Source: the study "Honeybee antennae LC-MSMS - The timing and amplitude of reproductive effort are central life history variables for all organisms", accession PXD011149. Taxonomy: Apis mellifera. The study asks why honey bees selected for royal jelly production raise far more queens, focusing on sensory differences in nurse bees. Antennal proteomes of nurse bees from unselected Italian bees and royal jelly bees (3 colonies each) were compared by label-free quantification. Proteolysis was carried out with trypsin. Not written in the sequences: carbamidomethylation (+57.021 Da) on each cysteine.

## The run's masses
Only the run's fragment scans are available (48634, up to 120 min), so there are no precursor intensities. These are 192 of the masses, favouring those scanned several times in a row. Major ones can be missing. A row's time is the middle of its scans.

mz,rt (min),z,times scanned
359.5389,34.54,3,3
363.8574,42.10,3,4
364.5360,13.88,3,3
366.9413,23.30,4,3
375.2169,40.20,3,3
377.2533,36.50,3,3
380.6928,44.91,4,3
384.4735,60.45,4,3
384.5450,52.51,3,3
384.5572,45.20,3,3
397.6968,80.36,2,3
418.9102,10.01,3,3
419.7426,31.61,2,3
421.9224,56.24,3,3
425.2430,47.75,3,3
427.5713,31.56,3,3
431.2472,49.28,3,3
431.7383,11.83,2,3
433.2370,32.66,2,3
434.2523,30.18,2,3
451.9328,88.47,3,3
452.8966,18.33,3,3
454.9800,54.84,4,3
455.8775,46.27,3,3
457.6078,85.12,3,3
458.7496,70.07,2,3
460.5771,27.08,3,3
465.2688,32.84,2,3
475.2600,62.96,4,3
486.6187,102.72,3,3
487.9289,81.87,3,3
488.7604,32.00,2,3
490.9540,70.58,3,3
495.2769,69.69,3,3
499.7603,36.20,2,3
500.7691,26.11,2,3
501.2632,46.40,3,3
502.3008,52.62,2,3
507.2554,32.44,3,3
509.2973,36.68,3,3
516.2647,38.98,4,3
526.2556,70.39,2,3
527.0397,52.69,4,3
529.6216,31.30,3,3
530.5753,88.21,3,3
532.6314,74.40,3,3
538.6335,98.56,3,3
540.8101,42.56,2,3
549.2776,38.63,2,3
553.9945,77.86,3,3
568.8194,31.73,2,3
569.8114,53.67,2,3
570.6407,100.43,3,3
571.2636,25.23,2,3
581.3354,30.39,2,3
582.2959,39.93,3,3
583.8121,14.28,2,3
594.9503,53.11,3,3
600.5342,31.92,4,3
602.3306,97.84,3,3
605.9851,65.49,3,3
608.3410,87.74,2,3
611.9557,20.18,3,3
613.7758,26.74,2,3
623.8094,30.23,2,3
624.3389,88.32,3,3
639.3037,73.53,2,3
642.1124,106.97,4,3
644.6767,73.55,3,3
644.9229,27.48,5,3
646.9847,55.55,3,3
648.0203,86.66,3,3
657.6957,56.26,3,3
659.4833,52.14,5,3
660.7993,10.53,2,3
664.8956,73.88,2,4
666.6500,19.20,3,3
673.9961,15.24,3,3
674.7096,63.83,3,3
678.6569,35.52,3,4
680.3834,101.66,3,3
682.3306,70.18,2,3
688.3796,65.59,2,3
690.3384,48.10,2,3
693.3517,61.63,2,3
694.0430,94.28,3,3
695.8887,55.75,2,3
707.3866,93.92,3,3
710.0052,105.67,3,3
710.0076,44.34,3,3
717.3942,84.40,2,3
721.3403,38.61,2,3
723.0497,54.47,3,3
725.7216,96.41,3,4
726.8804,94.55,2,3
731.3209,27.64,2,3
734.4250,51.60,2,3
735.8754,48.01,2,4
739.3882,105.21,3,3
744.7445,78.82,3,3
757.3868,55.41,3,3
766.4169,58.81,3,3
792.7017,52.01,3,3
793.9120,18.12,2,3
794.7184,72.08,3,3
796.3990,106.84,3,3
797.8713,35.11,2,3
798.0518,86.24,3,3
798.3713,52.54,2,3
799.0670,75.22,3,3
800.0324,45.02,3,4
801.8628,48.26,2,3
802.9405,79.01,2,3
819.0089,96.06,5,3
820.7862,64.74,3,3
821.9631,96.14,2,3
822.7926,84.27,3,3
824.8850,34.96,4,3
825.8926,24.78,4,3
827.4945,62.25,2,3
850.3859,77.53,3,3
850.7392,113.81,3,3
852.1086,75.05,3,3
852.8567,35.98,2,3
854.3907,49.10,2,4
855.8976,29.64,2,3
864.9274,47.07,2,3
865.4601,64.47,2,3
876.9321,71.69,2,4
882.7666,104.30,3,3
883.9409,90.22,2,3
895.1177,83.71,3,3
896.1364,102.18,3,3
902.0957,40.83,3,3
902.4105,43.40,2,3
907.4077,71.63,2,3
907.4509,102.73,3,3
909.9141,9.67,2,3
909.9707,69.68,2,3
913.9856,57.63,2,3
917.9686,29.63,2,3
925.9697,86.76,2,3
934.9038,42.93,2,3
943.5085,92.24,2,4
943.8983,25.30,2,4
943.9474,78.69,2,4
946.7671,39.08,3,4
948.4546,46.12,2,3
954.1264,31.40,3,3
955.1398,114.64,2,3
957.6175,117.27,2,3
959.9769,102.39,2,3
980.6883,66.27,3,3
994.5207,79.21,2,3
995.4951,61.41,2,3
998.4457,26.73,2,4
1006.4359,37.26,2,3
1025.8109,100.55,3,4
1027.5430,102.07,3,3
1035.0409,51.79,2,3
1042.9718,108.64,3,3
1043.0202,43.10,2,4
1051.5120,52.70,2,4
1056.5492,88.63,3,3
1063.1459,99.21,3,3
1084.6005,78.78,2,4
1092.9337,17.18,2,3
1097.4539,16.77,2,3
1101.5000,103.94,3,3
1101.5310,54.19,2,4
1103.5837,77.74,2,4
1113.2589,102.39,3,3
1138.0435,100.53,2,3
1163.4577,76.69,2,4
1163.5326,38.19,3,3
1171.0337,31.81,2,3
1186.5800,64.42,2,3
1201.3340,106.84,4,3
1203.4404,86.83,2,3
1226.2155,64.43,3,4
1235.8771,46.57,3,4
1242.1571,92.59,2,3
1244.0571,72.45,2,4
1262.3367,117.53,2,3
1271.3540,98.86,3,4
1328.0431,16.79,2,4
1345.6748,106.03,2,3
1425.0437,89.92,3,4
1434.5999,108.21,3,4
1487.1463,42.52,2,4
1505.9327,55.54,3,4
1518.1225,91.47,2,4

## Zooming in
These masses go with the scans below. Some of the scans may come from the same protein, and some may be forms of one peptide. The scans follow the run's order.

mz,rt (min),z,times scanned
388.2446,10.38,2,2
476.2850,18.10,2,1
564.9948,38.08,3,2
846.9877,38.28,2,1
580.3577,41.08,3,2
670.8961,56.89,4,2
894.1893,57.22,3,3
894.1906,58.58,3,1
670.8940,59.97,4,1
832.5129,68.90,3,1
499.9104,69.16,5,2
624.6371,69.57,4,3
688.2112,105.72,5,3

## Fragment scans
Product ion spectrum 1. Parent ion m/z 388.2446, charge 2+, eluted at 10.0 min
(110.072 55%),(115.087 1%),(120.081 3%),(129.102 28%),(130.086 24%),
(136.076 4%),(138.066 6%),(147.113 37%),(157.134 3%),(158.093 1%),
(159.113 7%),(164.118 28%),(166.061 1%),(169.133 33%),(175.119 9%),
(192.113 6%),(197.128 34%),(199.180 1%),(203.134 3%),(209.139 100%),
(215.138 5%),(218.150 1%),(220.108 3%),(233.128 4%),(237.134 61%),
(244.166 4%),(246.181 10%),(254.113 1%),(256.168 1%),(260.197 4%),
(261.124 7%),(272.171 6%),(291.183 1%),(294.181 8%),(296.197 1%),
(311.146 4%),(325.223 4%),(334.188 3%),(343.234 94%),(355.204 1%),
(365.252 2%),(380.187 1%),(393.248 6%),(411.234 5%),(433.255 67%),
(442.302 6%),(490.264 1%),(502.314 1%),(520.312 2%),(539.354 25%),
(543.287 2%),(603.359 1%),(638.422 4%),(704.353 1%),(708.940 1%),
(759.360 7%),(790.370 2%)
Top candidate: HVPVPVK
Certainty: 99%
From: Tetra-peptide repeat homeobox protein 1 (100578625, A0A7M7GBH3)
Peak labels:
(110.072 55%) [Imm-H],(115.087 1%) [?],(120.081 3%) [?],(129.102 28%) [y1-H2O],(130.086 24%) [y1-NH3],
(136.076 4%) [?],(138.066 6%) [?],(147.113 37%) [y1],(157.134 3%) [?],(158.093 1%) [?],
(159.113 7%) [?],(164.118 28%) [?],(166.061 1%) [?],(169.133 33%) [internal-VP-CO],(175.119 9%) [?],
(192.113 6%) [?],(197.128 34%) [internal-VP],(199.180 1%) [?],(203.134 3%) [?],(209.139 100%) [a2],
(215.138 5%) [?],(218.150 1%) [?],(220.108 3%) [?],(233.128 4%) [?],(237.134 61%) [b2],
(244.166 4%) [?],(246.181 10%) [y2],(254.113 1%) [?],(256.168 1%) [?],(260.197 4%) [?],
(261.124 7%) [?],(272.171 6%) [?],(291.183 1%) [?],(294.181 8%) [internal-PVP],(296.197 1%) [internal-VPV],
(311.146 4%) [?],(325.223 4%) [y3-H2O],(334.188 3%) [b3],(343.234 94%) [y3],(355.204 1%) [?],
(365.252 2%) [?],(380.187 1%) [?],(393.248 6%) [internal-VPVP],(411.234 5%) [?],(433.255 67%) [b4],
(442.302 6%) [y4],(490.264 1%) [?],(502.314 1%) [?],(520.312 2%) [?],(539.354 25%) [y5],
(543.287 2%) [?],(603.359 1%) [?],(638.422 4%) [y6],(704.353 1%) [?],(708.940 1%) [?],
(759.360 7%) [?],(790.370 2%) [?]

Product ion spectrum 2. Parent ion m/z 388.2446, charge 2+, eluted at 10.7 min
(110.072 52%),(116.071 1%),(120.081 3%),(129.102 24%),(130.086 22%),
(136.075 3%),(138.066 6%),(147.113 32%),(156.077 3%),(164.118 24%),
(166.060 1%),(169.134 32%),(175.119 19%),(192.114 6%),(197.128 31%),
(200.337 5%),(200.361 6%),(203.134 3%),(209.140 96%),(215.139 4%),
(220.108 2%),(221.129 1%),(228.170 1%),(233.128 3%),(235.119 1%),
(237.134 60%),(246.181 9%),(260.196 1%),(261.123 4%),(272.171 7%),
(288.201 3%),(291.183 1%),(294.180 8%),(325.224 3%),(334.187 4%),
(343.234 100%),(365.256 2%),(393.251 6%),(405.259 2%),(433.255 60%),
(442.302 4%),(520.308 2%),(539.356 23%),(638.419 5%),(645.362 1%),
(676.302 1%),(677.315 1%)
Same precursor as scan 1. The peaks in common include scan 1's b3, b4, y1, y2, y3, y4, y5 and y6.
Top candidate: HVPVPVK
Certainty: 99%
From: Tetra-peptide repeat homeobox protein 1 (100578625, A0A7M7GBH3)
Peak labels:
(110.072 52%) [Imm-H],(116.071 1%) [?],(120.081 3%) [?],(129.102 24%) [y1-H2O],(130.086 22%) [y1-NH3],
(136.075 3%) [?],(138.066 6%) [?],(147.113 32%) [y1],(156.077 3%) [?],(164.118 24%) [?],
(166.060 1%) [?],(169.134 32%) [internal-VP-CO],(175.119 19%) [?],(192.114 6%) [?],(197.128 31%) [internal-VP],
(200.337 5%) [?],(200.361 6%) [?],(203.134 3%) [?],(209.140 96%) [a2],(215.139 4%) [?],
(220.108 2%) [?],(221.129 1%) [?],(228.170 1%) [y2-H2O],(233.128 3%) [?],(235.119 1%) [?],
(237.134 60%) [b2],(246.181 9%) [y2],(260.196 1%) [?],(261.123 4%) [?],(272.171 7%) [?],
(288.201 3%) [?],(291.183 1%) [?],(294.180 8%) [internal-PVP],(325.224 3%) [y3-H2O],(334.187 4%) [b3],
(343.234 100%) [y3],(365.256 2%) [?],(393.251 6%) [internal-VPVP],(405.259 2%) [a4],(433.255 60%) [b4],
(442.302 4%) [y4],(520.308 2%) [?],(539.356 23%) [y5],(638.419 5%) [y6],(645.362 1%) [?],
(676.302 1%) [?],(677.315 1%) [?]

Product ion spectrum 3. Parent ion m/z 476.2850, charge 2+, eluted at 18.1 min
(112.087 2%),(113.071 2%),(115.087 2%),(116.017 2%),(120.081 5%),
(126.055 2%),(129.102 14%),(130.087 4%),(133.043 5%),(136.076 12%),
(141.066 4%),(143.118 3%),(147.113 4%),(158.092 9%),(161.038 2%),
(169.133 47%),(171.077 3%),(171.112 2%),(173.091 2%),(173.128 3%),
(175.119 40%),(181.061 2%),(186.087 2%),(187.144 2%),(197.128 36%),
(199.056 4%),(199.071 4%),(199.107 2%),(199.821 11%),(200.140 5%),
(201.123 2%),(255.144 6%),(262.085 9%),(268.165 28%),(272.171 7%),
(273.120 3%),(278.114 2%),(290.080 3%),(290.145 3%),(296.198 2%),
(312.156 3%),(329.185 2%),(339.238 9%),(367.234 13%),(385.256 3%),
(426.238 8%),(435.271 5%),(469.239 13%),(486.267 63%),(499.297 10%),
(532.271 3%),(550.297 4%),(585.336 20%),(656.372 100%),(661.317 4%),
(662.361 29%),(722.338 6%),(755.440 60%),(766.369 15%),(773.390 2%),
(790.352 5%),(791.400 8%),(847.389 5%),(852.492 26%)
Top candidate: VPVAVPVDR
Certainty: 99%
From: Tetra-peptide repeat homeobox protein 1 (100578625, A0A7M7GBH3)
Peak labels:
(112.087 2%) [Imm-R-NH3],(113.071 2%) [?],(115.087 2%) [?],(116.017 2%) [?],(120.081 5%) [?],
(126.055 2%) [?],(129.102 14%) [?],(130.087 4%) [?],(133.043 5%) [?],(136.076 12%) [?],
(141.066 4%) [?],(143.118 3%) [internal-VA-CO],(147.113 4%) [?],(158.092 9%) [y1-NH3],(161.038 2%) [?],
(169.133 47%) [a2],(171.077 3%) [?],(171.112 2%) [internal-VA],(173.091 2%) [?],(173.128 3%) [?],
(175.119 40%) [y1],(181.061 2%) [?],(186.087 2%) [?],(187.144 2%) [?],(197.128 36%) [b2],
(199.056 4%) [?],(199.071 4%) [?],(199.107 2%) [?],(199.821 11%) [?],(200.140 5%) [?],
(201.123 2%) [?],(255.144 6%) [?],(262.085 9%) [?],(268.165 28%) [internal-PVA],(272.171 7%) [?],
(273.120 3%) [y2-NH3],(278.114 2%) [?],(290.080 3%) [?],(290.145 3%) [y2],(296.198 2%) [b3],
(312.156 3%) [internal-PVD],(329.185 2%) [?],(339.238 9%) [a4],(367.234 13%) [b4],(385.256 3%) [?],
(426.238 8%) [?],(435.271 5%) [?],(469.239 13%) [y4-NH3],(486.267 63%) [y4],(499.297 10%) [?],
(532.271 3%) [?],(550.297 4%) [?],(585.336 20%) [y5],(656.372 100%) [y6],(661.317 4%) [?],
(662.361 29%) [?],(722.338 6%) [?],(755.440 60%) [y7],(766.369 15%) [?],(773.390 2%) [?],
(790.352 5%) [?],(791.400 8%) [?],(847.389 5%) [?],(852.492 26%) [y8]

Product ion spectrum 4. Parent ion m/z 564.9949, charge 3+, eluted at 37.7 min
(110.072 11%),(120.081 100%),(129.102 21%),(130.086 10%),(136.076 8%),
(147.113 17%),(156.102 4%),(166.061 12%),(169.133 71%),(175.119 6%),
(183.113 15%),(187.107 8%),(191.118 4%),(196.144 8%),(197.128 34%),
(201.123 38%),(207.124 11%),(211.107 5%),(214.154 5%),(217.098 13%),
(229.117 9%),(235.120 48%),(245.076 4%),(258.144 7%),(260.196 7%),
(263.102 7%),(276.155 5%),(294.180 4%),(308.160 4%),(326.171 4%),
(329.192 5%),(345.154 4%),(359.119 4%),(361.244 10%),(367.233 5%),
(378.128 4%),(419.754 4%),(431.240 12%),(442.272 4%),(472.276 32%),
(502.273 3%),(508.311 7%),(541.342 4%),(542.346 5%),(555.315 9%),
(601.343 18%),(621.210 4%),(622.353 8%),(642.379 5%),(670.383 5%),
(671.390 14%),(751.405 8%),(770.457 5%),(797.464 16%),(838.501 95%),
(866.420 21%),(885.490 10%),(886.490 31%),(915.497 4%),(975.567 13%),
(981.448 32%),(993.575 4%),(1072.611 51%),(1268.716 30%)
Top candidate: EVPVPVPHPVAVPVEK
Certainty: 99%
From: Tetra-peptide repeat homeobox protein 1 (100578625, A0A7M7GBH3)
Peak labels:
(110.072 11%) [Imm-H],(120.081 100%) [?],(129.102 21%) [y1-H2O],(130.086 10%) [y1-NH3],(136.076 8%) [?],
(147.113 17%) [y1],(156.102 4%) [?],(166.061 12%) [?],(169.133 71%) [?],(175.119 6%) [?],
(183.113 15%) [?],(187.107 8%) [?],(191.118 4%) [?],(196.144 8%) [?],(197.128 34%) [?],
(201.123 38%) [a2],(207.124 11%) [?],(211.107 5%) [b2-H2O],(214.154 5%) [?],(217.098 13%) [?],
(229.117 9%) [b2],(235.120 48%) [?],(245.076 4%) [?],(258.144 7%) [y2-H2O],(260.196 7%) [?],
(263.102 7%) [?],(276.155 5%) [y2],(294.180 4%) [internal-PVP],(308.160 4%) [b3-H2O],(326.171 4%) [b3],
(329.192 5%) [?],(345.154 4%) [?],(359.119 4%) [?],(361.244 10%) [?],(367.233 5%) [internal-PVAV],
(378.128 4%) [?],(419.754 4%) [y8 2+],(431.240 12%) [internal-PVPH],(442.272 4%) [?],(472.276 32%) [y4],
(502.273 3%) [internal-PHPVA],(508.311 7%) [?],(541.342 4%) [?],(542.346 5%) [?],(555.315 9%) [?],
(601.343 18%) [internal-PHPVAV],(621.210 4%) [?],(622.353 8%) [?],(642.379 5%) [y6],(670.383 5%) [?],
(671.390 14%) [?],(751.405 8%) [?],(770.457 5%) [?],(797.464 16%) [?],(838.501 95%) [y8],
(866.420 21%) [?],(885.490 10%) [?],(886.490 31%) [?],(915.497 4%) [?],(975.567 13%) [y9],
(981.448 32%) [?],(993.575 4%) [?],(1072.611 51%) [y10],(1268.716 30%) [?]
Likely also present: FDDENFTLK, 2+, precursor 564.76. Ions: 260.196 -> y2; 263.102 -> b2; 361.244 -> y3; 378.128 -> b3; 508.311 -> y4; 621.210 -> b5; 622.353 -> y5; 866.420 -> y7; 981.448 -> y8

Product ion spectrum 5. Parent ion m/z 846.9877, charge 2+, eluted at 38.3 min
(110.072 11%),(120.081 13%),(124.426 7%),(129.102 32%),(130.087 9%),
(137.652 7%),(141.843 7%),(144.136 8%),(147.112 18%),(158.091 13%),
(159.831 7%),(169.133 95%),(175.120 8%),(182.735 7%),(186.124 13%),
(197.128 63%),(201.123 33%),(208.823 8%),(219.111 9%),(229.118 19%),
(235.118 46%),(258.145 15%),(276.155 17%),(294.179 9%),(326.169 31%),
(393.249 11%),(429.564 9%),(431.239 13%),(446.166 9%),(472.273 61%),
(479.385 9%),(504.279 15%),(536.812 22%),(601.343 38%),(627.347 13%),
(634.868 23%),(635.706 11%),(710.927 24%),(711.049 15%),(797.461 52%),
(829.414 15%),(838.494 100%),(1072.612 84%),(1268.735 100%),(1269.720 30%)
The same neutral mass as scan 4, in a different charge state. Shared peaks include that scan's b2, b3, y1, y2, y4, y8 and y10.
Top candidate: EVPVPVPHPVAVPVEK
Certainty: 99%
From: Tetra-peptide repeat homeobox protein 1 (100578625, A0A7M7GBH3)
Peak labels:
(110.072 11%) [Imm-H],(120.081 13%) [?],(124.426 7%) [?],(129.102 32%) [y1-H2O],(130.087 9%) [y1-NH3],
(137.652 7%) [?],(141.843 7%) [?],(144.136 8%) [?],(147.112 18%) [y1],(158.091 13%) [?],
(159.831 7%) [?],(169.133 95%) [internal-VP-CO],(175.120 8%) [?],(182.735 7%) [?],(186.124 13%) [?],
(197.128 63%) [internal-VP],(201.123 33%) [a2],(208.823 8%) [?],(219.111 9%) [?],(229.118 19%) [b2],
(235.118 46%) [internal-PH],(258.145 15%) [y2-H2O],(276.155 17%) [y2],(294.179 9%) [internal-PVP],(326.169 31%) [b3],
(393.249 11%) [internal-VPVP],(429.564 9%) [?],(431.239 13%) [internal-PVPH],(446.166 9%) [?],(472.273 61%) [y4],
(479.385 9%) [?],(504.279 15%) [b5-H2O],(536.812 22%) [y10 2+],(601.343 38%) [internal-PHPVAV],(627.347 13%) [?],
(634.868 23%) [y12 2+],(635.706 11%) [?],(710.927 24%) [?],(711.049 15%) [?],(797.461 52%) [?],
(829.414 15%) [?],(838.494 100%) [y8],(1072.612 84%) [y10],(1268.735 100%) [y12],(1269.720 30%) [?]

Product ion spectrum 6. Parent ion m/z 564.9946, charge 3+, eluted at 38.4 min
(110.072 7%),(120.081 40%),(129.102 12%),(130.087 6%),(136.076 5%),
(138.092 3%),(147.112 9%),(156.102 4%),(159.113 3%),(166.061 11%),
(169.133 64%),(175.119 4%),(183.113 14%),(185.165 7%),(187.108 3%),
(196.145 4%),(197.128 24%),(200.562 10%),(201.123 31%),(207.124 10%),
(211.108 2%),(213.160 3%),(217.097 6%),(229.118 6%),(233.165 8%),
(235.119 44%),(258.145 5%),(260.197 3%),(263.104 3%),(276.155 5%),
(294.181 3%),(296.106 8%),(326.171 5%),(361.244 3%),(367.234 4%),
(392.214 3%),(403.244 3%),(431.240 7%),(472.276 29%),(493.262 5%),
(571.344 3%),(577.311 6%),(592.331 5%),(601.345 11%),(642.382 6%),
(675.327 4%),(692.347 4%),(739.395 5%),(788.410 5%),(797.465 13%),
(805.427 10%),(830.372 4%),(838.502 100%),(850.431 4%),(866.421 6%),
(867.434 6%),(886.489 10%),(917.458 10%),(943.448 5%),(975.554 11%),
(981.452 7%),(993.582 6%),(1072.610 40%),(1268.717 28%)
The same precursor as scan 4. Shared peaks include scan 4's b3, y1, y2, y4, y6, y8, y9 and y10.
Top candidate: EVPVPVPHPVAVPVEK
Certainty: 99%
From: Tetra-peptide repeat homeobox protein 1 (100578625, A0A7M7GBH3)
Peak labels:
(110.072 7%) [Imm-H],(120.081 40%) [?],(129.102 12%) [y1-H2O],(130.087 6%) [y1-NH3],(136.076 5%) [?],
(138.092 3%) [?],(147.112 9%) [y1],(156.102 4%) [?],(159.113 3%) [?],(166.061 11%) [?],
(169.133 64%) [internal-VP-CO],(175.119 4%) [?],(183.113 14%) [?],(185.165 7%) [?],(187.108 3%) [?],
(196.145 4%) [?],(197.128 24%) [internal-VP],(200.562 10%) [?],(201.123 31%) [a2],(207.124 10%) [internal-PH-CO],
(211.108 2%) [b2-H2O],(213.160 3%) [?],(217.097 6%) [?],(229.118 6%) [b2],(233.165 8%) [?],
(235.119 44%) [internal-PH],(258.145 5%) [y2-H2O],(260.197 3%) [?],(263.104 3%) [?],(276.155 5%) [y2],
(294.181 3%) [internal-PVP],(296.106 8%) [?],(326.171 5%) [b3],(361.244 3%) [?],(367.234 4%) [internal-PVAV],
(392.214 3%) [?],(403.244 3%) [?],(431.240 7%) [internal-PVPH],(472.276 29%) [y4],(493.262 5%) [?],
(571.344 3%) [y5],(577.311 6%) [?],(592.331 5%) [?],(601.345 11%) [internal-PHPVAV],(642.382 6%) [y6],
(675.327 4%) [?],(692.347 4%) [?],(739.395 5%) [?],(788.410 5%) [?],(797.465 13%) [?],
(805.427 10%) [?],(830.372 4%) [?],(838.502 100%) [y8],(850.431 4%) [?],(866.421 6%) [?],
(867.434 6%) [?],(886.489 10%) [?],(917.458 10%) [?],(943.448 5%) [?],(975.554 11%) [y9],
(981.452 7%) [?],(993.582 6%) [?],(1072.610 40%) [y10],(1268.717 28%) [?]

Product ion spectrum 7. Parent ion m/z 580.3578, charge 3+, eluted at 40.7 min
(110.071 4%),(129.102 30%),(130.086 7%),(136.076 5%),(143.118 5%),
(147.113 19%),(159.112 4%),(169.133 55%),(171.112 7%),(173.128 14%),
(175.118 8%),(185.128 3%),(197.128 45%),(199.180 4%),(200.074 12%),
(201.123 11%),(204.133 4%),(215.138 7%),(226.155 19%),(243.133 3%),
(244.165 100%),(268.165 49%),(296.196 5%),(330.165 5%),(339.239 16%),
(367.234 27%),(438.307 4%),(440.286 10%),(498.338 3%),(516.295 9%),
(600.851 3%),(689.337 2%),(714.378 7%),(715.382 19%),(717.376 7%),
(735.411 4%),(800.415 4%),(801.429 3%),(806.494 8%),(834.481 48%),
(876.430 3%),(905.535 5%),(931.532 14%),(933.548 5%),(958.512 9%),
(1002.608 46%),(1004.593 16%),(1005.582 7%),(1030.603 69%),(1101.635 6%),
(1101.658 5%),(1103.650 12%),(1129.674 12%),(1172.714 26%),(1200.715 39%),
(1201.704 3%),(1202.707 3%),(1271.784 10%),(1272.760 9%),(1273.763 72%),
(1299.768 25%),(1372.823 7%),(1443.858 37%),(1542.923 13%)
Relative to scan 3, this peptide measures about 787.50 Da heavier. The peaks in common include that scan's b2, b3 and b4. Shifted by that mass: that scan's y4 to 1273.763 (y12 here), y5 to 1372.823 (y13 here), y6 to 1443.858 (y14 here), y7 to 1542.923 (y15 here).
Top candidate: VPVAVPVDRPVAVPVPK
Certainty: 99%
From: Tetra-peptide repeat homeobox protein 1 (100578625, A0A7M7GBH3)
Peak labels:
(110.071 4%) [?],(129.102 30%) [y1-H2O],(130.086 7%) [y1-NH3],(136.076 5%) [?],(143.118 5%) [internal-VA-CO],
(147.113 19%) [y1],(159.112 4%) [?],(169.133 55%) [a2],(171.112 7%) [internal-VA],(173.128 14%) [?],
(175.118 8%) [?],(185.128 3%) [?],(197.128 45%) [b2],(199.180 4%) [?],(200.074 12%) [?],
(201.123 11%) [?],(204.133 4%) [?],(215.138 7%) [?],(226.155 19%) [y2-H2O],(243.133 3%) [?],
(244.165 100%) [y2],(268.165 49%) [internal-PVA],(296.196 5%) [b3],(330.165 5%) [?],(339.239 16%) [a4],
(367.234 27%) [b4],(438.307 4%) [?],(440.286 10%) [y4],(498.338 3%) [?],(516.295 9%) [?],
(600.851 3%) [b12 2+],(689.337 2%) [?],(714.378 7%) [?],(715.382 19%) [?],(717.376 7%) [?],
(735.411 4%) [?],(800.415 4%) [?],(801.429 3%) [?],(806.494 8%) [?],(834.481 48%) [?],
(876.430 3%) [?],(905.535 5%) [?],(931.532 14%) [?],(933.548 5%) [b9],(958.512 9%) [?],
(1002.608 46%) [a10],(1004.593 16%) [?],(1005.582 7%) [?],(1030.603 69%) [b10],(1101.635 6%) [?],
(1101.658 5%) [?],(1103.650 12%) [?],(1129.674 12%) [b11],(1172.714 26%) [a12],(1200.715 39%) [b12],
(1201.704 3%) [?],(1202.707 3%) [?],(1271.784 10%) [a13],(1272.760 9%) [?],(1273.763 72%) [y12],
(1299.768 25%) [b13],(1372.823 7%) [y13],(1443.858 37%) [y14],(1542.923 13%) [y15]

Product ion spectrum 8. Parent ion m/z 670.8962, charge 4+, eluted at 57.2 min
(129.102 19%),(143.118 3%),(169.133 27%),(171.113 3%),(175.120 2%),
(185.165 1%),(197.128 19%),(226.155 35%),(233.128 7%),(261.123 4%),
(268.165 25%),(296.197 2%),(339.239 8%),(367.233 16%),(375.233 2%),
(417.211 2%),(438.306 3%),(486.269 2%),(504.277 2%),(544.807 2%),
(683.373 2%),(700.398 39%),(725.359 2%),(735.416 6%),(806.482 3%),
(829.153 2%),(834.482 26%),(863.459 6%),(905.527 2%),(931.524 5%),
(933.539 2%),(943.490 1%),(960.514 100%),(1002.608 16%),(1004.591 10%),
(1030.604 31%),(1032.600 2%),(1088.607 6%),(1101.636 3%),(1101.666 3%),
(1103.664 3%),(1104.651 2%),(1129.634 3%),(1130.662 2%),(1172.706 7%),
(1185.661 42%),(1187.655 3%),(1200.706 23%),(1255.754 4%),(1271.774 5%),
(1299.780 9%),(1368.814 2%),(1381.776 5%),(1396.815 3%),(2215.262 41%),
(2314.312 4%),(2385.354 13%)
Compared with scan 7, the neutral mass is about 941.50 Da heavier. Shared peaks include that scan's b2, b3, b4, b9, b10, b12 and b13. Moved by the same mass: scan 7's y1 to 1088.607 (y9 here), y2 to 1185.661 (y10 here), y4 to 1381.776 (y12 here), y12 to 2215.262 (y20 here), y13 to 2314.312 (y21 here).
Top candidate: VPVAVPVDRPVAVPVPKPYPVEVTR
Certainty: 99%
From: Tetra-peptide repeat homeobox protein 1 (100578625, A0A7M7GBH3)
Peak labels:
(129.102 19%) [?],(143.118 3%) [internal-VA-CO],(169.133 27%) [a2],(171.113 3%) [internal-VA],(175.120 2%) [y1],
(185.165 1%) [?],(197.128 19%) [b2],(226.155 35%) [internal-PK],(233.128 7%) [internal-PY-CO],(261.123 4%) [internal-PY],
(268.165 25%) [internal-PVA],(296.197 2%) [b3],(339.239 8%) [a4],(367.233 16%) [b4],(375.233 2%) [y3],
(417.211 2%) [?],(438.306 3%) [?],(486.269 2%) [y4-H2O],(504.277 2%) [y4],(544.807 2%) [y9 2+],
(683.373 2%) [y6-NH3],(700.398 39%) [y6],(725.359 2%) [?],(735.416 6%) [?],(806.482 3%) [?],
(829.153 2%) [?],(834.482 26%) [?],(863.459 6%) [y7],(905.527 2%) [?],(931.524 5%) [?],
(933.539 2%) [b9],(943.490 1%) [y8-NH3],(960.514 100%) [y8],(1002.608 16%) [a10],(1004.591 10%) [?],
(1030.604 31%) [b10],(1032.600 2%) [?],(1088.607 6%) [y9],(1101.636 3%) [?],(1101.666 3%) [?],
(1103.664 3%) [?],(1104.651 2%) [?],(1129.634 3%) [?],(1130.662 2%) [?],(1172.706 7%) [a12],
(1185.661 42%) [y10],(1187.655 3%) [?],(1200.706 23%) [b12],(1255.754 4%) [?],(1271.774 5%) [a13],
(1299.780 9%) [b13],(1368.814 2%) [?],(1381.776 5%) [y12],(1396.815 3%) [b14],(2215.262 41%) [y20],
(2314.312 4%) [y21],(2385.354 13%) [y22]

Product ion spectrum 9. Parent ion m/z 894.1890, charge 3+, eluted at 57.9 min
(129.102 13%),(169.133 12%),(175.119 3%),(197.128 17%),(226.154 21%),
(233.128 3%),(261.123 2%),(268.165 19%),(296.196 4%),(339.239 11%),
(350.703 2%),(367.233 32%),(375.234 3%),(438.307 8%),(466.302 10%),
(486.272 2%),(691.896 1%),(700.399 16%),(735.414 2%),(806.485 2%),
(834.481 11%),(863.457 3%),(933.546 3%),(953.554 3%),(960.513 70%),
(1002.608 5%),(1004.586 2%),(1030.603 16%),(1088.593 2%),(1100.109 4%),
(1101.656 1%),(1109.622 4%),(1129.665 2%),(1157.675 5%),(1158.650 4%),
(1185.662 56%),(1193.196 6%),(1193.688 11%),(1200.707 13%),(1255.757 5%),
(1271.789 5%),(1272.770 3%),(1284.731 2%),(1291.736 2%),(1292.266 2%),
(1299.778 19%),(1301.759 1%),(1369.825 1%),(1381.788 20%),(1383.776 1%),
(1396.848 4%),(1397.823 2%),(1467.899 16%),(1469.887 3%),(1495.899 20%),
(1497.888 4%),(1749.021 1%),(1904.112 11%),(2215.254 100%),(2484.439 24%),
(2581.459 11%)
Same neutral mass as scan 8, in a different charge state. Shared peaks include scan 8's y1, y3, y6, y7, y8, y10, y12 and y20.
Top candidate: VPVAVPVDRPVAVPVPKPYPVEVTR
Certainty: 99%
From: Tetra-peptide repeat homeobox protein 1 (100578625, A0A7M7GBH3)
Peak labels:
(129.102 13%) [?],(169.133 12%) [a2],(175.119 3%) [y1],(197.128 17%) [b2],(226.154 21%) [internal-PK],
(233.128 3%) [internal-PY-CO],(261.123 2%) [internal-PY],(268.165 19%) [internal-PVA],(296.196 4%) [b3],(339.239 11%) [a4],
(350.703 2%) [y6 2+],(367.233 32%) [b4],(375.234 3%) [y3],(438.307 8%) [a5],(466.302 10%) [b5],
(486.272 2%) [y4-H2O],(691.896 1%) [?],(700.399 16%) [y6],(735.414 2%) [?],(806.485 2%) [?],
(834.481 11%) [?],(863.457 3%) [y7],(933.546 3%) [b9],(953.554 3%) [?],(960.513 70%) [y8],
(1002.608 5%) [a10],(1004.586 2%) [?],(1030.603 16%) [b10],(1088.593 2%) [?],(1100.109 4%) [?],
(1101.656 1%) [?],(1109.622 4%) [?],(1129.665 2%) [b11],(1157.675 5%) [y21 2+],(1158.650 4%) [?],
(1185.662 56%) [y10],(1193.196 6%) [?],(1193.688 11%) [?],(1200.707 13%) [b12],(1255.757 5%) [?],
(1271.789 5%) [a13],(1272.770 3%) [?],(1284.731 2%) [y11],(1291.736 2%) [?],(1292.266 2%) [?],
(1299.778 19%) [b13],(1301.759 1%) [?],(1369.825 1%) [?],(1381.788 20%) [y12],(1383.776 1%) [?],
(1396.848 4%) [?],(1397.823 2%) [?],(1467.899 16%) [a15],(1469.887 3%) [?],(1495.899 20%) [b15],
(1497.888 4%) [?],(1749.021 1%) [?],(1904.112 11%) [y17],(2215.254 100%) [y20],(2484.439 24%) [y23],
(2581.459 11%) [?]

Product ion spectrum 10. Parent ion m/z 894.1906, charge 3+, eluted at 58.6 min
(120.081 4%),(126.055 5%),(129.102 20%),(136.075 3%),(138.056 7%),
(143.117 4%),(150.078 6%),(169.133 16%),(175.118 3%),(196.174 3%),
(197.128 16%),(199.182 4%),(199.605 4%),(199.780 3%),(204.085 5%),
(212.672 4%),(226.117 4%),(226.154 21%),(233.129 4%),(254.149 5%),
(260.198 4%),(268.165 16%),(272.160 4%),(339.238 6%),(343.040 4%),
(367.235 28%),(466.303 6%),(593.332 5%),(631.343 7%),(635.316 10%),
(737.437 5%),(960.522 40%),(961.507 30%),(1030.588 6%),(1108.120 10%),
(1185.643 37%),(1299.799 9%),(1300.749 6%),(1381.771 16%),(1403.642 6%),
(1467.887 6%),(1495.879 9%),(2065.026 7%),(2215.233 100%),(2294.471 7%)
The same precursor as scan 9. Shared peaks include that scan's b10, b13, b15, y1, y8, y10, y12 and y20.
Top candidate: VPVAVPVDRPVAVPVPKPYPVEVTR
Certainty: 90%
From: Tetra-peptide repeat homeobox protein 1 (100578625, A0A7M7GBH3)
Peak labels:
(120.081 4%) [?],(126.055 5%) [?],(129.102 20%) [?],(136.075 3%) [Imm-Y],(138.056 7%) [?],
(143.117 4%) [?],(150.078 6%) [?],(169.133 16%) [a2],(175.118 3%) [y1],(196.174 3%) [?],
(197.128 16%) [b2],(199.182 4%) [?],(199.605 4%) [?],(199.780 3%) [?],(204.085 5%) [?],
(212.672 4%) [?],(226.117 4%) [?],(226.154 21%) [internal-PK],(233.129 4%) [?],(254.149 5%) [?],
(260.198 4%) [?],(268.165 16%) [internal-PVA],(272.160 4%) [?],(339.238 6%) [a4],(343.040 4%) [?],
(367.235 28%) [b4],(466.303 6%) [b5],(593.332 5%) [y10 2+],(631.343 7%) [?],(635.316 10%) [?],
(737.437 5%) [?],(960.522 40%) [y8],(961.507 30%) [?],(1030.588 6%) [b10],(1108.120 10%) [y20 2+],
(1185.643 37%) [y10],(1299.799 9%) [b13],(1300.749 6%) [?],(1381.771 16%) [y12],(1403.642 6%) [?],
(1467.887 6%) [a15],(1495.879 9%) [b15],(2065.026 7%) [?],(2215.233 100%) [y20],(2294.471 7%) [?]

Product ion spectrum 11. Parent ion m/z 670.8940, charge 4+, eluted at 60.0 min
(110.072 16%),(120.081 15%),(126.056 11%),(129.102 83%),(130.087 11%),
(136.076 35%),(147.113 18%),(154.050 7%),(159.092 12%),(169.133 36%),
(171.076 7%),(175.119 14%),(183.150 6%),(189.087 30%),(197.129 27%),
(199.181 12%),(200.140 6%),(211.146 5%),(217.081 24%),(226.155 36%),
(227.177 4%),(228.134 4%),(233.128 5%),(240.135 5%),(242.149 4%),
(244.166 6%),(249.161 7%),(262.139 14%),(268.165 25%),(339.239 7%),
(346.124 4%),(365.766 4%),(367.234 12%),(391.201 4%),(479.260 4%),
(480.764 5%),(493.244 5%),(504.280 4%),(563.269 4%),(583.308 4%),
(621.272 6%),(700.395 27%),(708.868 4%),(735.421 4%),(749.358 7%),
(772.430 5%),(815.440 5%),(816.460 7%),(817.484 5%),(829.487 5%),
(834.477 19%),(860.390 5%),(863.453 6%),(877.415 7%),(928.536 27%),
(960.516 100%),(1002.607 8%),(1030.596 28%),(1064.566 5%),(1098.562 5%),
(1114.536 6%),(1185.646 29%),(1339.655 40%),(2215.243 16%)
Same neutral mass as scan 9, in a different charge state, but 2 min later. Recurring here: that scan's b4, b10, y1, y6, y7, y8, y10 and y20.
Top candidate: VPVAVPVDRPVAVPVPKPYPVEVTR
Certainty: 90%
From: Tetra-peptide repeat homeobox protein 1 (100578625, A0A7M7GBH3)
Peak labels:
(110.072 16%) [?],(120.081 15%) [?],(126.056 11%) [?],(129.102 83%) [?],(130.087 11%) [?],
(136.076 35%) [Imm-Y],(147.113 18%) [?],(154.050 7%) [?],(159.092 12%) [?],(169.133 36%) [a2],
(171.076 7%) [?],(175.119 14%) [y1],(183.150 6%) [?],(189.087 30%) [?],(197.129 27%) [b2],
(199.181 12%) [?],(200.140 6%) [?],(211.146 5%) [?],(217.081 24%) [?],(226.155 36%) [?],
(227.177 4%) [?],(228.134 4%) [?],(233.128 5%) [?],(240.135 5%) [?],(242.149 4%) [?],
(244.166 6%) [?],(249.161 7%) [?],(262.139 14%) [?],(268.165 25%) [internal-PVA],(339.239 7%) [a4],
(346.124 4%) [?],(365.766 4%) [?],(367.234 12%) [b4],(391.201 4%) [?],(479.260 4%) [?],
(480.764 5%) [y8 2+],(493.244 5%) [?],(504.280 4%) [y4],(563.269 4%) [?],(583.308 4%) [?],
(621.272 6%) [?],(700.395 27%) [y6],(708.868 4%) [?],(735.421 4%) [?],(749.358 7%) [?],
(772.430 5%) [?],(815.440 5%) [?],(816.460 7%) [?],(817.484 5%) [y15-NH3 2+],(829.487 5%) [?],
(834.477 19%) [?],(860.390 5%) [?],(863.453 6%) [y7],(877.415 7%) [?],(928.536 27%) [?],
(960.516 100%) [y8],(1002.607 8%) [a10],(1030.596 28%) [b10],(1064.566 5%) [?],(1098.562 5%) [?],
(1114.536 6%) [?],(1185.646 29%) [y10],(1339.655 40%) [?],(2215.243 16%) [y20]

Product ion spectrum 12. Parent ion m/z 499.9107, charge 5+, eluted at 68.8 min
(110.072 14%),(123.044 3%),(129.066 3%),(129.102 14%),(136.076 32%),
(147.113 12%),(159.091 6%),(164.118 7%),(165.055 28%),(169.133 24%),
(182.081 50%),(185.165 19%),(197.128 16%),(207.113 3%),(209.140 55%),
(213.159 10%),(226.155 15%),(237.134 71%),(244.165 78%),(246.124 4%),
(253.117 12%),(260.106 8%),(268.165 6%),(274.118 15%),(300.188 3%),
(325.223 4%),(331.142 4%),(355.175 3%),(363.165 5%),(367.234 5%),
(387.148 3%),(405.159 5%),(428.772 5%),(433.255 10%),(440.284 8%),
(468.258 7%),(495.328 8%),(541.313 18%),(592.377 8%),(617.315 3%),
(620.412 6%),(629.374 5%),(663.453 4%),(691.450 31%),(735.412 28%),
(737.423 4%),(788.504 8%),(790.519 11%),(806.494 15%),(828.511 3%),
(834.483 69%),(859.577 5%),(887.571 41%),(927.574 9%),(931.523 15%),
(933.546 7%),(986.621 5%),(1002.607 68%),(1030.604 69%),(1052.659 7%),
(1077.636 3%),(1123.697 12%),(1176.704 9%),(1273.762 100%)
Compared with scan 7, the neutral mass is about 756.47 Da heavier. Shared peaks include that scan's y1, y2, y4 and y12. Shifted by that mass: scan 7's b3 to 1052.659 (b10 here), b4 to 1123.697 (b11 here).
Top candidate: HVPVPVKVPVAVPVDRPVAVPVPK
Certainty: 99%
From: Tetra-peptide repeat homeobox protein 1 (100578625, A0A7M7GBH3)
Peak labels:
(110.072 14%) [Imm-H],(123.044 3%) [?],(129.066 3%) [?],(129.102 14%) [y1-H2O],(136.076 32%) [?],
(147.113 12%) [y1],(159.091 6%) [?],(164.118 7%) [?],(165.055 28%) [?],(169.133 24%) [?],
(182.081 50%) [?],(185.165 19%) [?],(197.128 16%) [?],(207.113 3%) [?],(209.140 55%) [a2],
(213.159 10%) [?],(226.155 15%) [y2-H2O],(237.134 71%) [b2],(244.165 78%) [y2],(246.124 4%) [?],
(253.117 12%) [?],(260.106 8%) [?],(268.165 6%) [internal-PVA],(274.118 15%) [?],(300.188 3%) [?],
(325.223 4%) [y3-H2O],(331.142 4%) [?],(355.175 3%) [?],(363.165 5%) [?],(367.234 5%) [internal-VPVA],
(387.148 3%) [?],(405.159 5%) [?],(428.772 5%) [b8 2+],(433.255 10%) [b4],(440.284 8%) [y4],
(468.258 7%) [internal-PVDR],(495.328 8%) [?],(541.313 18%) [?],(592.377 8%) [?],(617.315 3%) [?],
(620.412 6%) [internal-PVPVKV],(629.374 5%) [b6],(663.453 4%) [?],(691.450 31%) [?],(735.412 28%) [?],
(737.423 4%) [?],(788.504 8%) [?],(790.519 11%) [?],(806.494 15%) [?],(828.511 3%) [?],
(834.483 69%) [?],(859.577 5%) [?],(887.571 41%) [?],(927.574 9%) [?],(931.523 15%) [?],
(933.546 7%) [?],(986.621 5%) [?],(1002.607 68%) [?],(1030.604 69%) [?],(1052.659 7%) [b10],
(1077.636 3%) [y10],(1123.697 12%) [b11],(1176.704 9%) [y11],(1273.762 100%) [y12]

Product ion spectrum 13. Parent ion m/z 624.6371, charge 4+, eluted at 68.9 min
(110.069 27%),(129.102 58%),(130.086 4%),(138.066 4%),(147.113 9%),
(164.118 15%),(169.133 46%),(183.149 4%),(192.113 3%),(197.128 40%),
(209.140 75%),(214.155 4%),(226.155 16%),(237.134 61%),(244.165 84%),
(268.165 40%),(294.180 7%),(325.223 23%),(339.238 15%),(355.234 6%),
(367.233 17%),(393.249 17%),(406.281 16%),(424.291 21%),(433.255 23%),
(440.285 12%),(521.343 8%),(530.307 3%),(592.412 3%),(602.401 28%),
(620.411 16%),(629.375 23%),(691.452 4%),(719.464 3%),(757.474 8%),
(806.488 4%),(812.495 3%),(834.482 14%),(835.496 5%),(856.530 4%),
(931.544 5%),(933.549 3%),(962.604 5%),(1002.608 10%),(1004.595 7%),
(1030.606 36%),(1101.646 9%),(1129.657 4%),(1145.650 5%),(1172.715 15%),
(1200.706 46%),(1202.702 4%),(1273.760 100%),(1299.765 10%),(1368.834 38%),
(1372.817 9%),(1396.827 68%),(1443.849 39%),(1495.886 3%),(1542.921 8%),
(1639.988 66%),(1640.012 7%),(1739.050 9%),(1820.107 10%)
Same neutral mass as scan 12, at another charge and at about the same time. Recurring here: that scan's b2, b4, b6, y1, y2, y4 and y12.
Top candidate: HVPVPVKVPVAVPVDRPVAVPVPK
Certainty: 99%
From: Tetra-peptide repeat homeobox protein 1 (100578625, A0A7M7GBH3)
Peak labels:
(110.069 27%) [Imm-H],(129.102 58%) [y1-H2O],(130.086 4%) [y1-NH3],(138.066 4%) [?],(147.113 9%) [y1],
(164.118 15%) [?],(169.133 46%) [internal-VP-CO],(183.149 4%) [?],(192.113 3%) [?],(197.128 40%) [internal-VP],
(209.140 75%) [a2],(214.155 4%) [?],(226.155 16%) [y2-H2O],(237.134 61%) [b2],(244.165 84%) [y2],
(268.165 40%) [internal-PVA],(294.180 7%) [internal-PVP],(325.223 23%) [y3-H2O],(339.238 15%) [?],(355.234 6%) [y7 2+],
(367.233 17%) [internal-VPVA],(393.249 17%) [internal-VPVP],(406.281 16%) [?],(424.291 21%) [internal-VPVK],(433.255 23%) [b4],
(440.285 12%) [y4],(521.343 8%) [internal-PVPVK],(530.307 3%) [b5],(592.412 3%) [?],(602.401 28%) [?],
(620.411 16%) [internal-PVPVKV],(629.375 23%) [b6],(691.452 4%) [?],(719.464 3%) [?],(757.474 8%) [b7],
(806.488 4%) [?],(812.495 3%) [?],(834.482 14%) [?],(835.496 5%) [?],(856.530 4%) [b8],
(931.544 5%) [?],(933.549 3%) [?],(962.604 5%) [y9],(1002.608 10%) [?],(1004.595 7%) [?],
(1030.606 36%) [?],(1101.646 9%) [?],(1129.657 4%) [?],(1145.650 5%) [?],(1172.715 15%) [?],
(1200.706 46%) [?],(1202.702 4%) [?],(1273.760 100%) [y12],(1299.765 10%) [?],(1368.834 38%) [?],
(1372.817 9%) [y13],(1396.827 68%) [?],(1443.849 39%) [?],(1495.886 3%) [?],(1542.921 8%) [y15],
(1639.988 66%) [y16],(1640.012 7%) [?],(1739.050 9%) [y17],(1820.107 10%) [?]

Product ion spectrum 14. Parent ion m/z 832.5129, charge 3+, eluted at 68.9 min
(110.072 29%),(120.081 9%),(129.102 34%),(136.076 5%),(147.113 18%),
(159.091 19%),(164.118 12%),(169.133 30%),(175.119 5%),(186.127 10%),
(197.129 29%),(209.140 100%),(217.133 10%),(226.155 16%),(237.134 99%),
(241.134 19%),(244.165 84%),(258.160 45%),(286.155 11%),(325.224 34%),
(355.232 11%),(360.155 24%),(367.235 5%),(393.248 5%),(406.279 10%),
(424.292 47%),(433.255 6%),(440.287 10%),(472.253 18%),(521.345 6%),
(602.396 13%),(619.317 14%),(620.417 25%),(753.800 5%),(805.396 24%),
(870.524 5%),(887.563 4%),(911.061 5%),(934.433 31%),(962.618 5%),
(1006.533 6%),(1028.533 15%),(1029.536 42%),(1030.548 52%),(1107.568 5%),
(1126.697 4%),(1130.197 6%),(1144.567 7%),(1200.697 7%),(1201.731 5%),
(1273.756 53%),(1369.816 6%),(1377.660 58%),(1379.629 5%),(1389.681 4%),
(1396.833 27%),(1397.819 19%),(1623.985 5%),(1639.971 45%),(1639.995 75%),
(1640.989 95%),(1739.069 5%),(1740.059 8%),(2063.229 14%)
The same neutral mass as scan 12, at another charge and at about the same time. The peaks in common include scan 12's b2, b4, y1, y2, y4 and y12.
Top candidate: HVPVPVKVPVAVPVDRPVAVPVPK
Certainty: 90%
From: Tetra-peptide repeat homeobox protein 1 (100578625, A0A7M7GBH3)
Peak labels:
(110.072 29%) [Imm-H],(120.081 9%) [?],(129.102 34%) [y1-H2O],(136.076 5%) [?],(147.113 18%) [y1],
(159.091 19%) [?],(164.118 12%) [?],(169.133 30%) [?],(175.119 5%) [?],(186.127 10%) [?],
(197.129 29%) [?],(209.140 100%) [a2],(217.133 10%) [b4 2+],(226.155 16%) [y2-H2O],(237.134 99%) [b2],
(241.134 19%) [?],(244.165 84%) [y2],(258.160 45%) [?],(286.155 11%) [?],(325.224 34%) [y3-H2O],
(355.232 11%) [y7 2+],(360.155 24%) [?],(367.235 5%) [internal-VPVA],(393.248 5%) [internal-VPVP],(406.279 10%) [?],
(424.292 47%) [internal-VPVK],(433.255 6%) [b4],(440.287 10%) [y4],(472.253 18%) [?],(521.345 6%) [internal-PVPVK],
(602.396 13%) [?],(619.317 14%) [?],(620.417 25%) [internal-PVPVKV],(753.800 5%) [y22 3+],(805.396 24%) [?],
(870.524 5%) [?],(887.563 4%) [?],(911.061 5%) [?],(934.433 31%) [?],(962.618 5%) [y9],
(1006.533 6%) [?],(1028.533 15%) [?],(1029.536 42%) [?],(1030.548 52%) [?],(1107.568 5%) [?],
(1126.697 4%) [b22 2+],(1130.197 6%) [y22 2+],(1144.567 7%) [?],(1200.697 7%) [?],(1201.731 5%) [?],
(1273.756 53%) [y12],(1369.816 6%) [?],(1377.660 58%) [?],(1379.629 5%) [?],(1389.681 4%) [?],
(1396.833 27%) [?],(1397.819 19%) [?],(1623.985 5%) [?],(1639.971 45%) [?],(1639.995 75%) [y16],
(1640.989 95%) [y16 13C],(1739.069 5%) [y17],(1740.059 8%) [y17 13C],(2063.229 14%) [?]

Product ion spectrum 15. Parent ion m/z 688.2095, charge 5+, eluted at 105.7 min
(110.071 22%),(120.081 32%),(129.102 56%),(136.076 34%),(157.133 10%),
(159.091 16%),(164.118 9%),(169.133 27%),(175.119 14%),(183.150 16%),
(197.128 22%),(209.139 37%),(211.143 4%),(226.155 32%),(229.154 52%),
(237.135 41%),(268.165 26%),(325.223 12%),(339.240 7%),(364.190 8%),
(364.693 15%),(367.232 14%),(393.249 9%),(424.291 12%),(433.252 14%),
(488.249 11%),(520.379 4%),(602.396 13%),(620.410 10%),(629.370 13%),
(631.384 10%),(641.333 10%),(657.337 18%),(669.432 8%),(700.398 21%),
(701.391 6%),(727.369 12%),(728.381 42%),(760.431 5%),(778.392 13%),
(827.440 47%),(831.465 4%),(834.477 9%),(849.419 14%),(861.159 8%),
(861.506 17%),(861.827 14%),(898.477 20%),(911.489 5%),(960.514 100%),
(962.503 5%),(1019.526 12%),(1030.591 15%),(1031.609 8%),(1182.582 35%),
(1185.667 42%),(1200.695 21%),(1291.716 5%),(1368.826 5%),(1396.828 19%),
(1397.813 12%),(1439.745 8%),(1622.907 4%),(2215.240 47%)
Compared with scan 8, the neutral mass is about 756.46 Da heavier. Recurring here: that scan's y1, y6, y8, y10 and y20.
Top candidate: HVPVPVKVPVAVPVDRPVAVPVPKPYPVEVTR
Certainty: 90%
From: Tetra-peptide repeat homeobox protein 1 (100578625, A0A7M7GBH3)
Peak labels:
(110.071 22%) [Imm-H],(120.081 32%) [?],(129.102 56%) [?],(136.076 34%) [Imm-Y],(157.133 10%) [?],
(159.091 16%) [?],(164.118 9%) [?],(169.133 27%) [?],(175.119 14%) [y1],(183.150 16%) [?],
(197.128 22%) [?],(209.139 37%) [a2],(211.143 4%) [?],(226.155 32%) [?],(229.154 52%) [?],
(237.135 41%) [b2],(268.165 26%) [internal-PVA],(325.223 12%) [internal-PVK],(339.240 7%) [?],(364.190 8%) [?],
(364.693 15%) [?],(367.232 14%) [internal-VPVA],(393.249 9%) [internal-VPVP],(424.291 12%) [internal-VPVK],(433.252 14%) [b4],
(488.249 11%) [?],(520.379 4%) [?],(602.396 13%) [?],(620.410 10%) [internal-PVPVKV],(629.370 13%) [b6],
(631.384 10%) [?],(641.333 10%) [?],(657.337 18%) [?],(669.432 8%) [?],(700.398 21%) [y6],
(701.391 6%) [?],(727.369 12%) [?],(728.381 42%) [?],(760.431 5%) [?],(778.392 13%) [?],
(827.440 47%) [?],(831.465 4%) [?],(834.477 9%) [?],(849.419 14%) [?],(861.159 8%) [y24 3+],
(861.506 17%) [?],(861.827 14%) [?],(898.477 20%) [?],(911.489 5%) [?],(960.514 100%) [y8],
(962.503 5%) [?],(1019.526 12%) [?],(1030.591 15%) [?],(1031.609 8%) [?],(1182.582 35%) [?],
(1185.667 42%) [y10],(1200.695 21%) [?],(1291.716 5%) [?],(1368.826 5%) [?],(1396.828 19%) [?],
(1397.813 12%) [?],(1439.745 8%) [?],(1622.907 4%) [?],(2215.240 47%) [y20]

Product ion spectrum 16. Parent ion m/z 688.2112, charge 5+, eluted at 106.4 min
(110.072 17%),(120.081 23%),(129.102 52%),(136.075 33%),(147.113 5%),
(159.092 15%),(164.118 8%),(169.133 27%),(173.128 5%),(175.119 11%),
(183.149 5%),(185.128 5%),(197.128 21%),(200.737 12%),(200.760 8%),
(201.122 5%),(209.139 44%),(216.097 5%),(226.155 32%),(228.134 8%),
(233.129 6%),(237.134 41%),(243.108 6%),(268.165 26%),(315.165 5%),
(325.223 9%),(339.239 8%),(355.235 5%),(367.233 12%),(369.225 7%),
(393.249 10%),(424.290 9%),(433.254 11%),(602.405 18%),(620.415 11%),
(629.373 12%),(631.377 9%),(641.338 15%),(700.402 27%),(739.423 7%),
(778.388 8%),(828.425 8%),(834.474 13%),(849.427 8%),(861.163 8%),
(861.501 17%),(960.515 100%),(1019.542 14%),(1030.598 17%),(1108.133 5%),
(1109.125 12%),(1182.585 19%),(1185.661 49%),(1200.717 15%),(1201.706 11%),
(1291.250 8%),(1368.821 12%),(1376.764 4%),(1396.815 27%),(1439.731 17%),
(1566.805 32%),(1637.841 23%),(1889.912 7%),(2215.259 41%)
The same precursor as scan 15. Recurring here: that scan's b4, b6, y1, y6, y8, y10, y20 and y24 3+.
Top candidate: HVPVPVKVPVAVPVDRPVAVPVPKPYPVEVTR
Certainty: 90%
From: Tetra-peptide repeat homeobox protein 1 (100578625, A0A7M7GBH3)
Peak labels:
(110.072 17%) [Imm-H],(120.081 23%) [?],(129.102 52%) [?],(136.075 33%) [Imm-Y],(147.113 5%) [?],
(159.092 15%) [?],(164.118 8%) [?],(169.133 27%) [?],(173.128 5%) [?],(175.119 11%) [y1],
(183.149 5%) [?],(185.128 5%) [?],(197.128 21%) [?],(200.737 12%) [?],(200.760 8%) [?],
(201.122 5%) [?],(209.139 44%) [a2],(216.097 5%) [?],(226.155 32%) [?],(228.134 8%) [?],
(233.129 6%) [?],(237.134 41%) [b2],(243.108 6%) [?],(268.165 26%) [internal-PVA],(315.165 5%) [?],
(325.223 9%) [internal-PVK],(339.239 8%) [?],(355.235 5%) [?],(367.233 12%) [internal-VPVA],(369.225 7%) [?],
(393.249 10%) [internal-VPVP],(424.290 9%) [internal-VPVK],(433.254 11%) [b4],(602.405 18%) [?],(620.415 11%) [internal-PVPVKV],
(629.373 12%) [b6],(631.377 9%) [?],(641.338 15%) [?],(700.402 27%) [y6],(739.423 7%) [?],
(778.388 8%) [?],(828.425 8%) [?],(834.474 13%) [?],(849.427 8%) [?],(861.163 8%) [y24 3+],
(861.501 17%) [y24 3+ 13C],(960.515 100%) [y8],(1019.542 14%) [?],(1030.598 17%) [?],(1108.133 5%) [y20 2+],
(1109.125 12%) [?],(1182.585 19%) [?],(1185.661 49%) [y10],(1200.717 15%) [?],(1201.706 11%) [?],
(1291.250 8%) [y24 2+],(1368.821 12%) [?],(1376.764 4%) [?],(1396.815 27%) [?],(1439.731 17%) [?],
(1566.805 32%) [?],(1637.841 23%) [?],(1889.912 7%) [?],(2215.259 41%) [y20]

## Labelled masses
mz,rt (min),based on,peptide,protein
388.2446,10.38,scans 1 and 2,HVPVPVK,Tetra-peptide repeat homeobox protein 1 (A0A7M7GBH3)
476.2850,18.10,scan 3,VPVAVPVDR,Tetra-peptide repeat homeobox protein 1 (A0A7M7GBH3)
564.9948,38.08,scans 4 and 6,EVPVPVPHPVAVPVEK,Tetra-peptide repeat homeobox protein 1 (A0A7M7GBH3)
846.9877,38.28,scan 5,EVPVPVPHPVAVPVEK,Tetra-peptide repeat homeobox protein 1 (A0A7M7GBH3)
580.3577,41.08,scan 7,VPVAVPVDRPVAVPVPK,Tetra-peptide repeat homeobox protein 1 (A0A7M7GBH3)
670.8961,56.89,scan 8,VPVAVPVDRPVAVPVPKPYPVEVTR,Tetra-peptide repeat homeobox protein 1 (A0A7M7GBH3)
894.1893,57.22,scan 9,VPVAVPVDRPVAVPVPKPYPVEVTR,Tetra-peptide repeat homeobox protein 1 (A0A7M7GBH3)
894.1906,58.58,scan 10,VPVAVPVDRPVAVPVPKPYPVEVTR,Tetra-peptide repeat homeobox protein 1 (A0A7M7GBH3)
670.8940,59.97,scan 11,VPVAVPVDRPVAVPVPKPYPVEVTR,Tetra-peptide repeat homeobox protein 1 (A0A7M7GBH3)
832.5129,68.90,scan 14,HVPVPVKVPVAVPVDRPVAVPVPK,Tetra-peptide repeat homeobox protein 1 (A0A7M7GBH3)
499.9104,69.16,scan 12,HVPVPVKVPVAVPVDRPVAVPVPK,Tetra-peptide repeat homeobox protein 1 (A0A7M7GBH3)
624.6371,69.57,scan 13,HVPVPVKVPVAVPVDRPVAVPVPK,Tetra-peptide repeat homeobox protein 1 (A0A7M7GBH3)
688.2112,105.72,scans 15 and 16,HVPVPVKVPVAVPVDRPVAVPVPKPYPVEVTR,Tetra-peptide repeat homeobox protein 1 (A0A7M7GBH3)

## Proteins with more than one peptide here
- Scans 1, 2, 3, 4, 5, 6, 7, 8, 9, 10, 11, 12, 13, 14, 15 and 16: 7 peptides of Tetra-peptide repeat homeobox protein 1 (100578625, A0A7M7GBH3). These scans cover residues 55-102 of its 166 residues.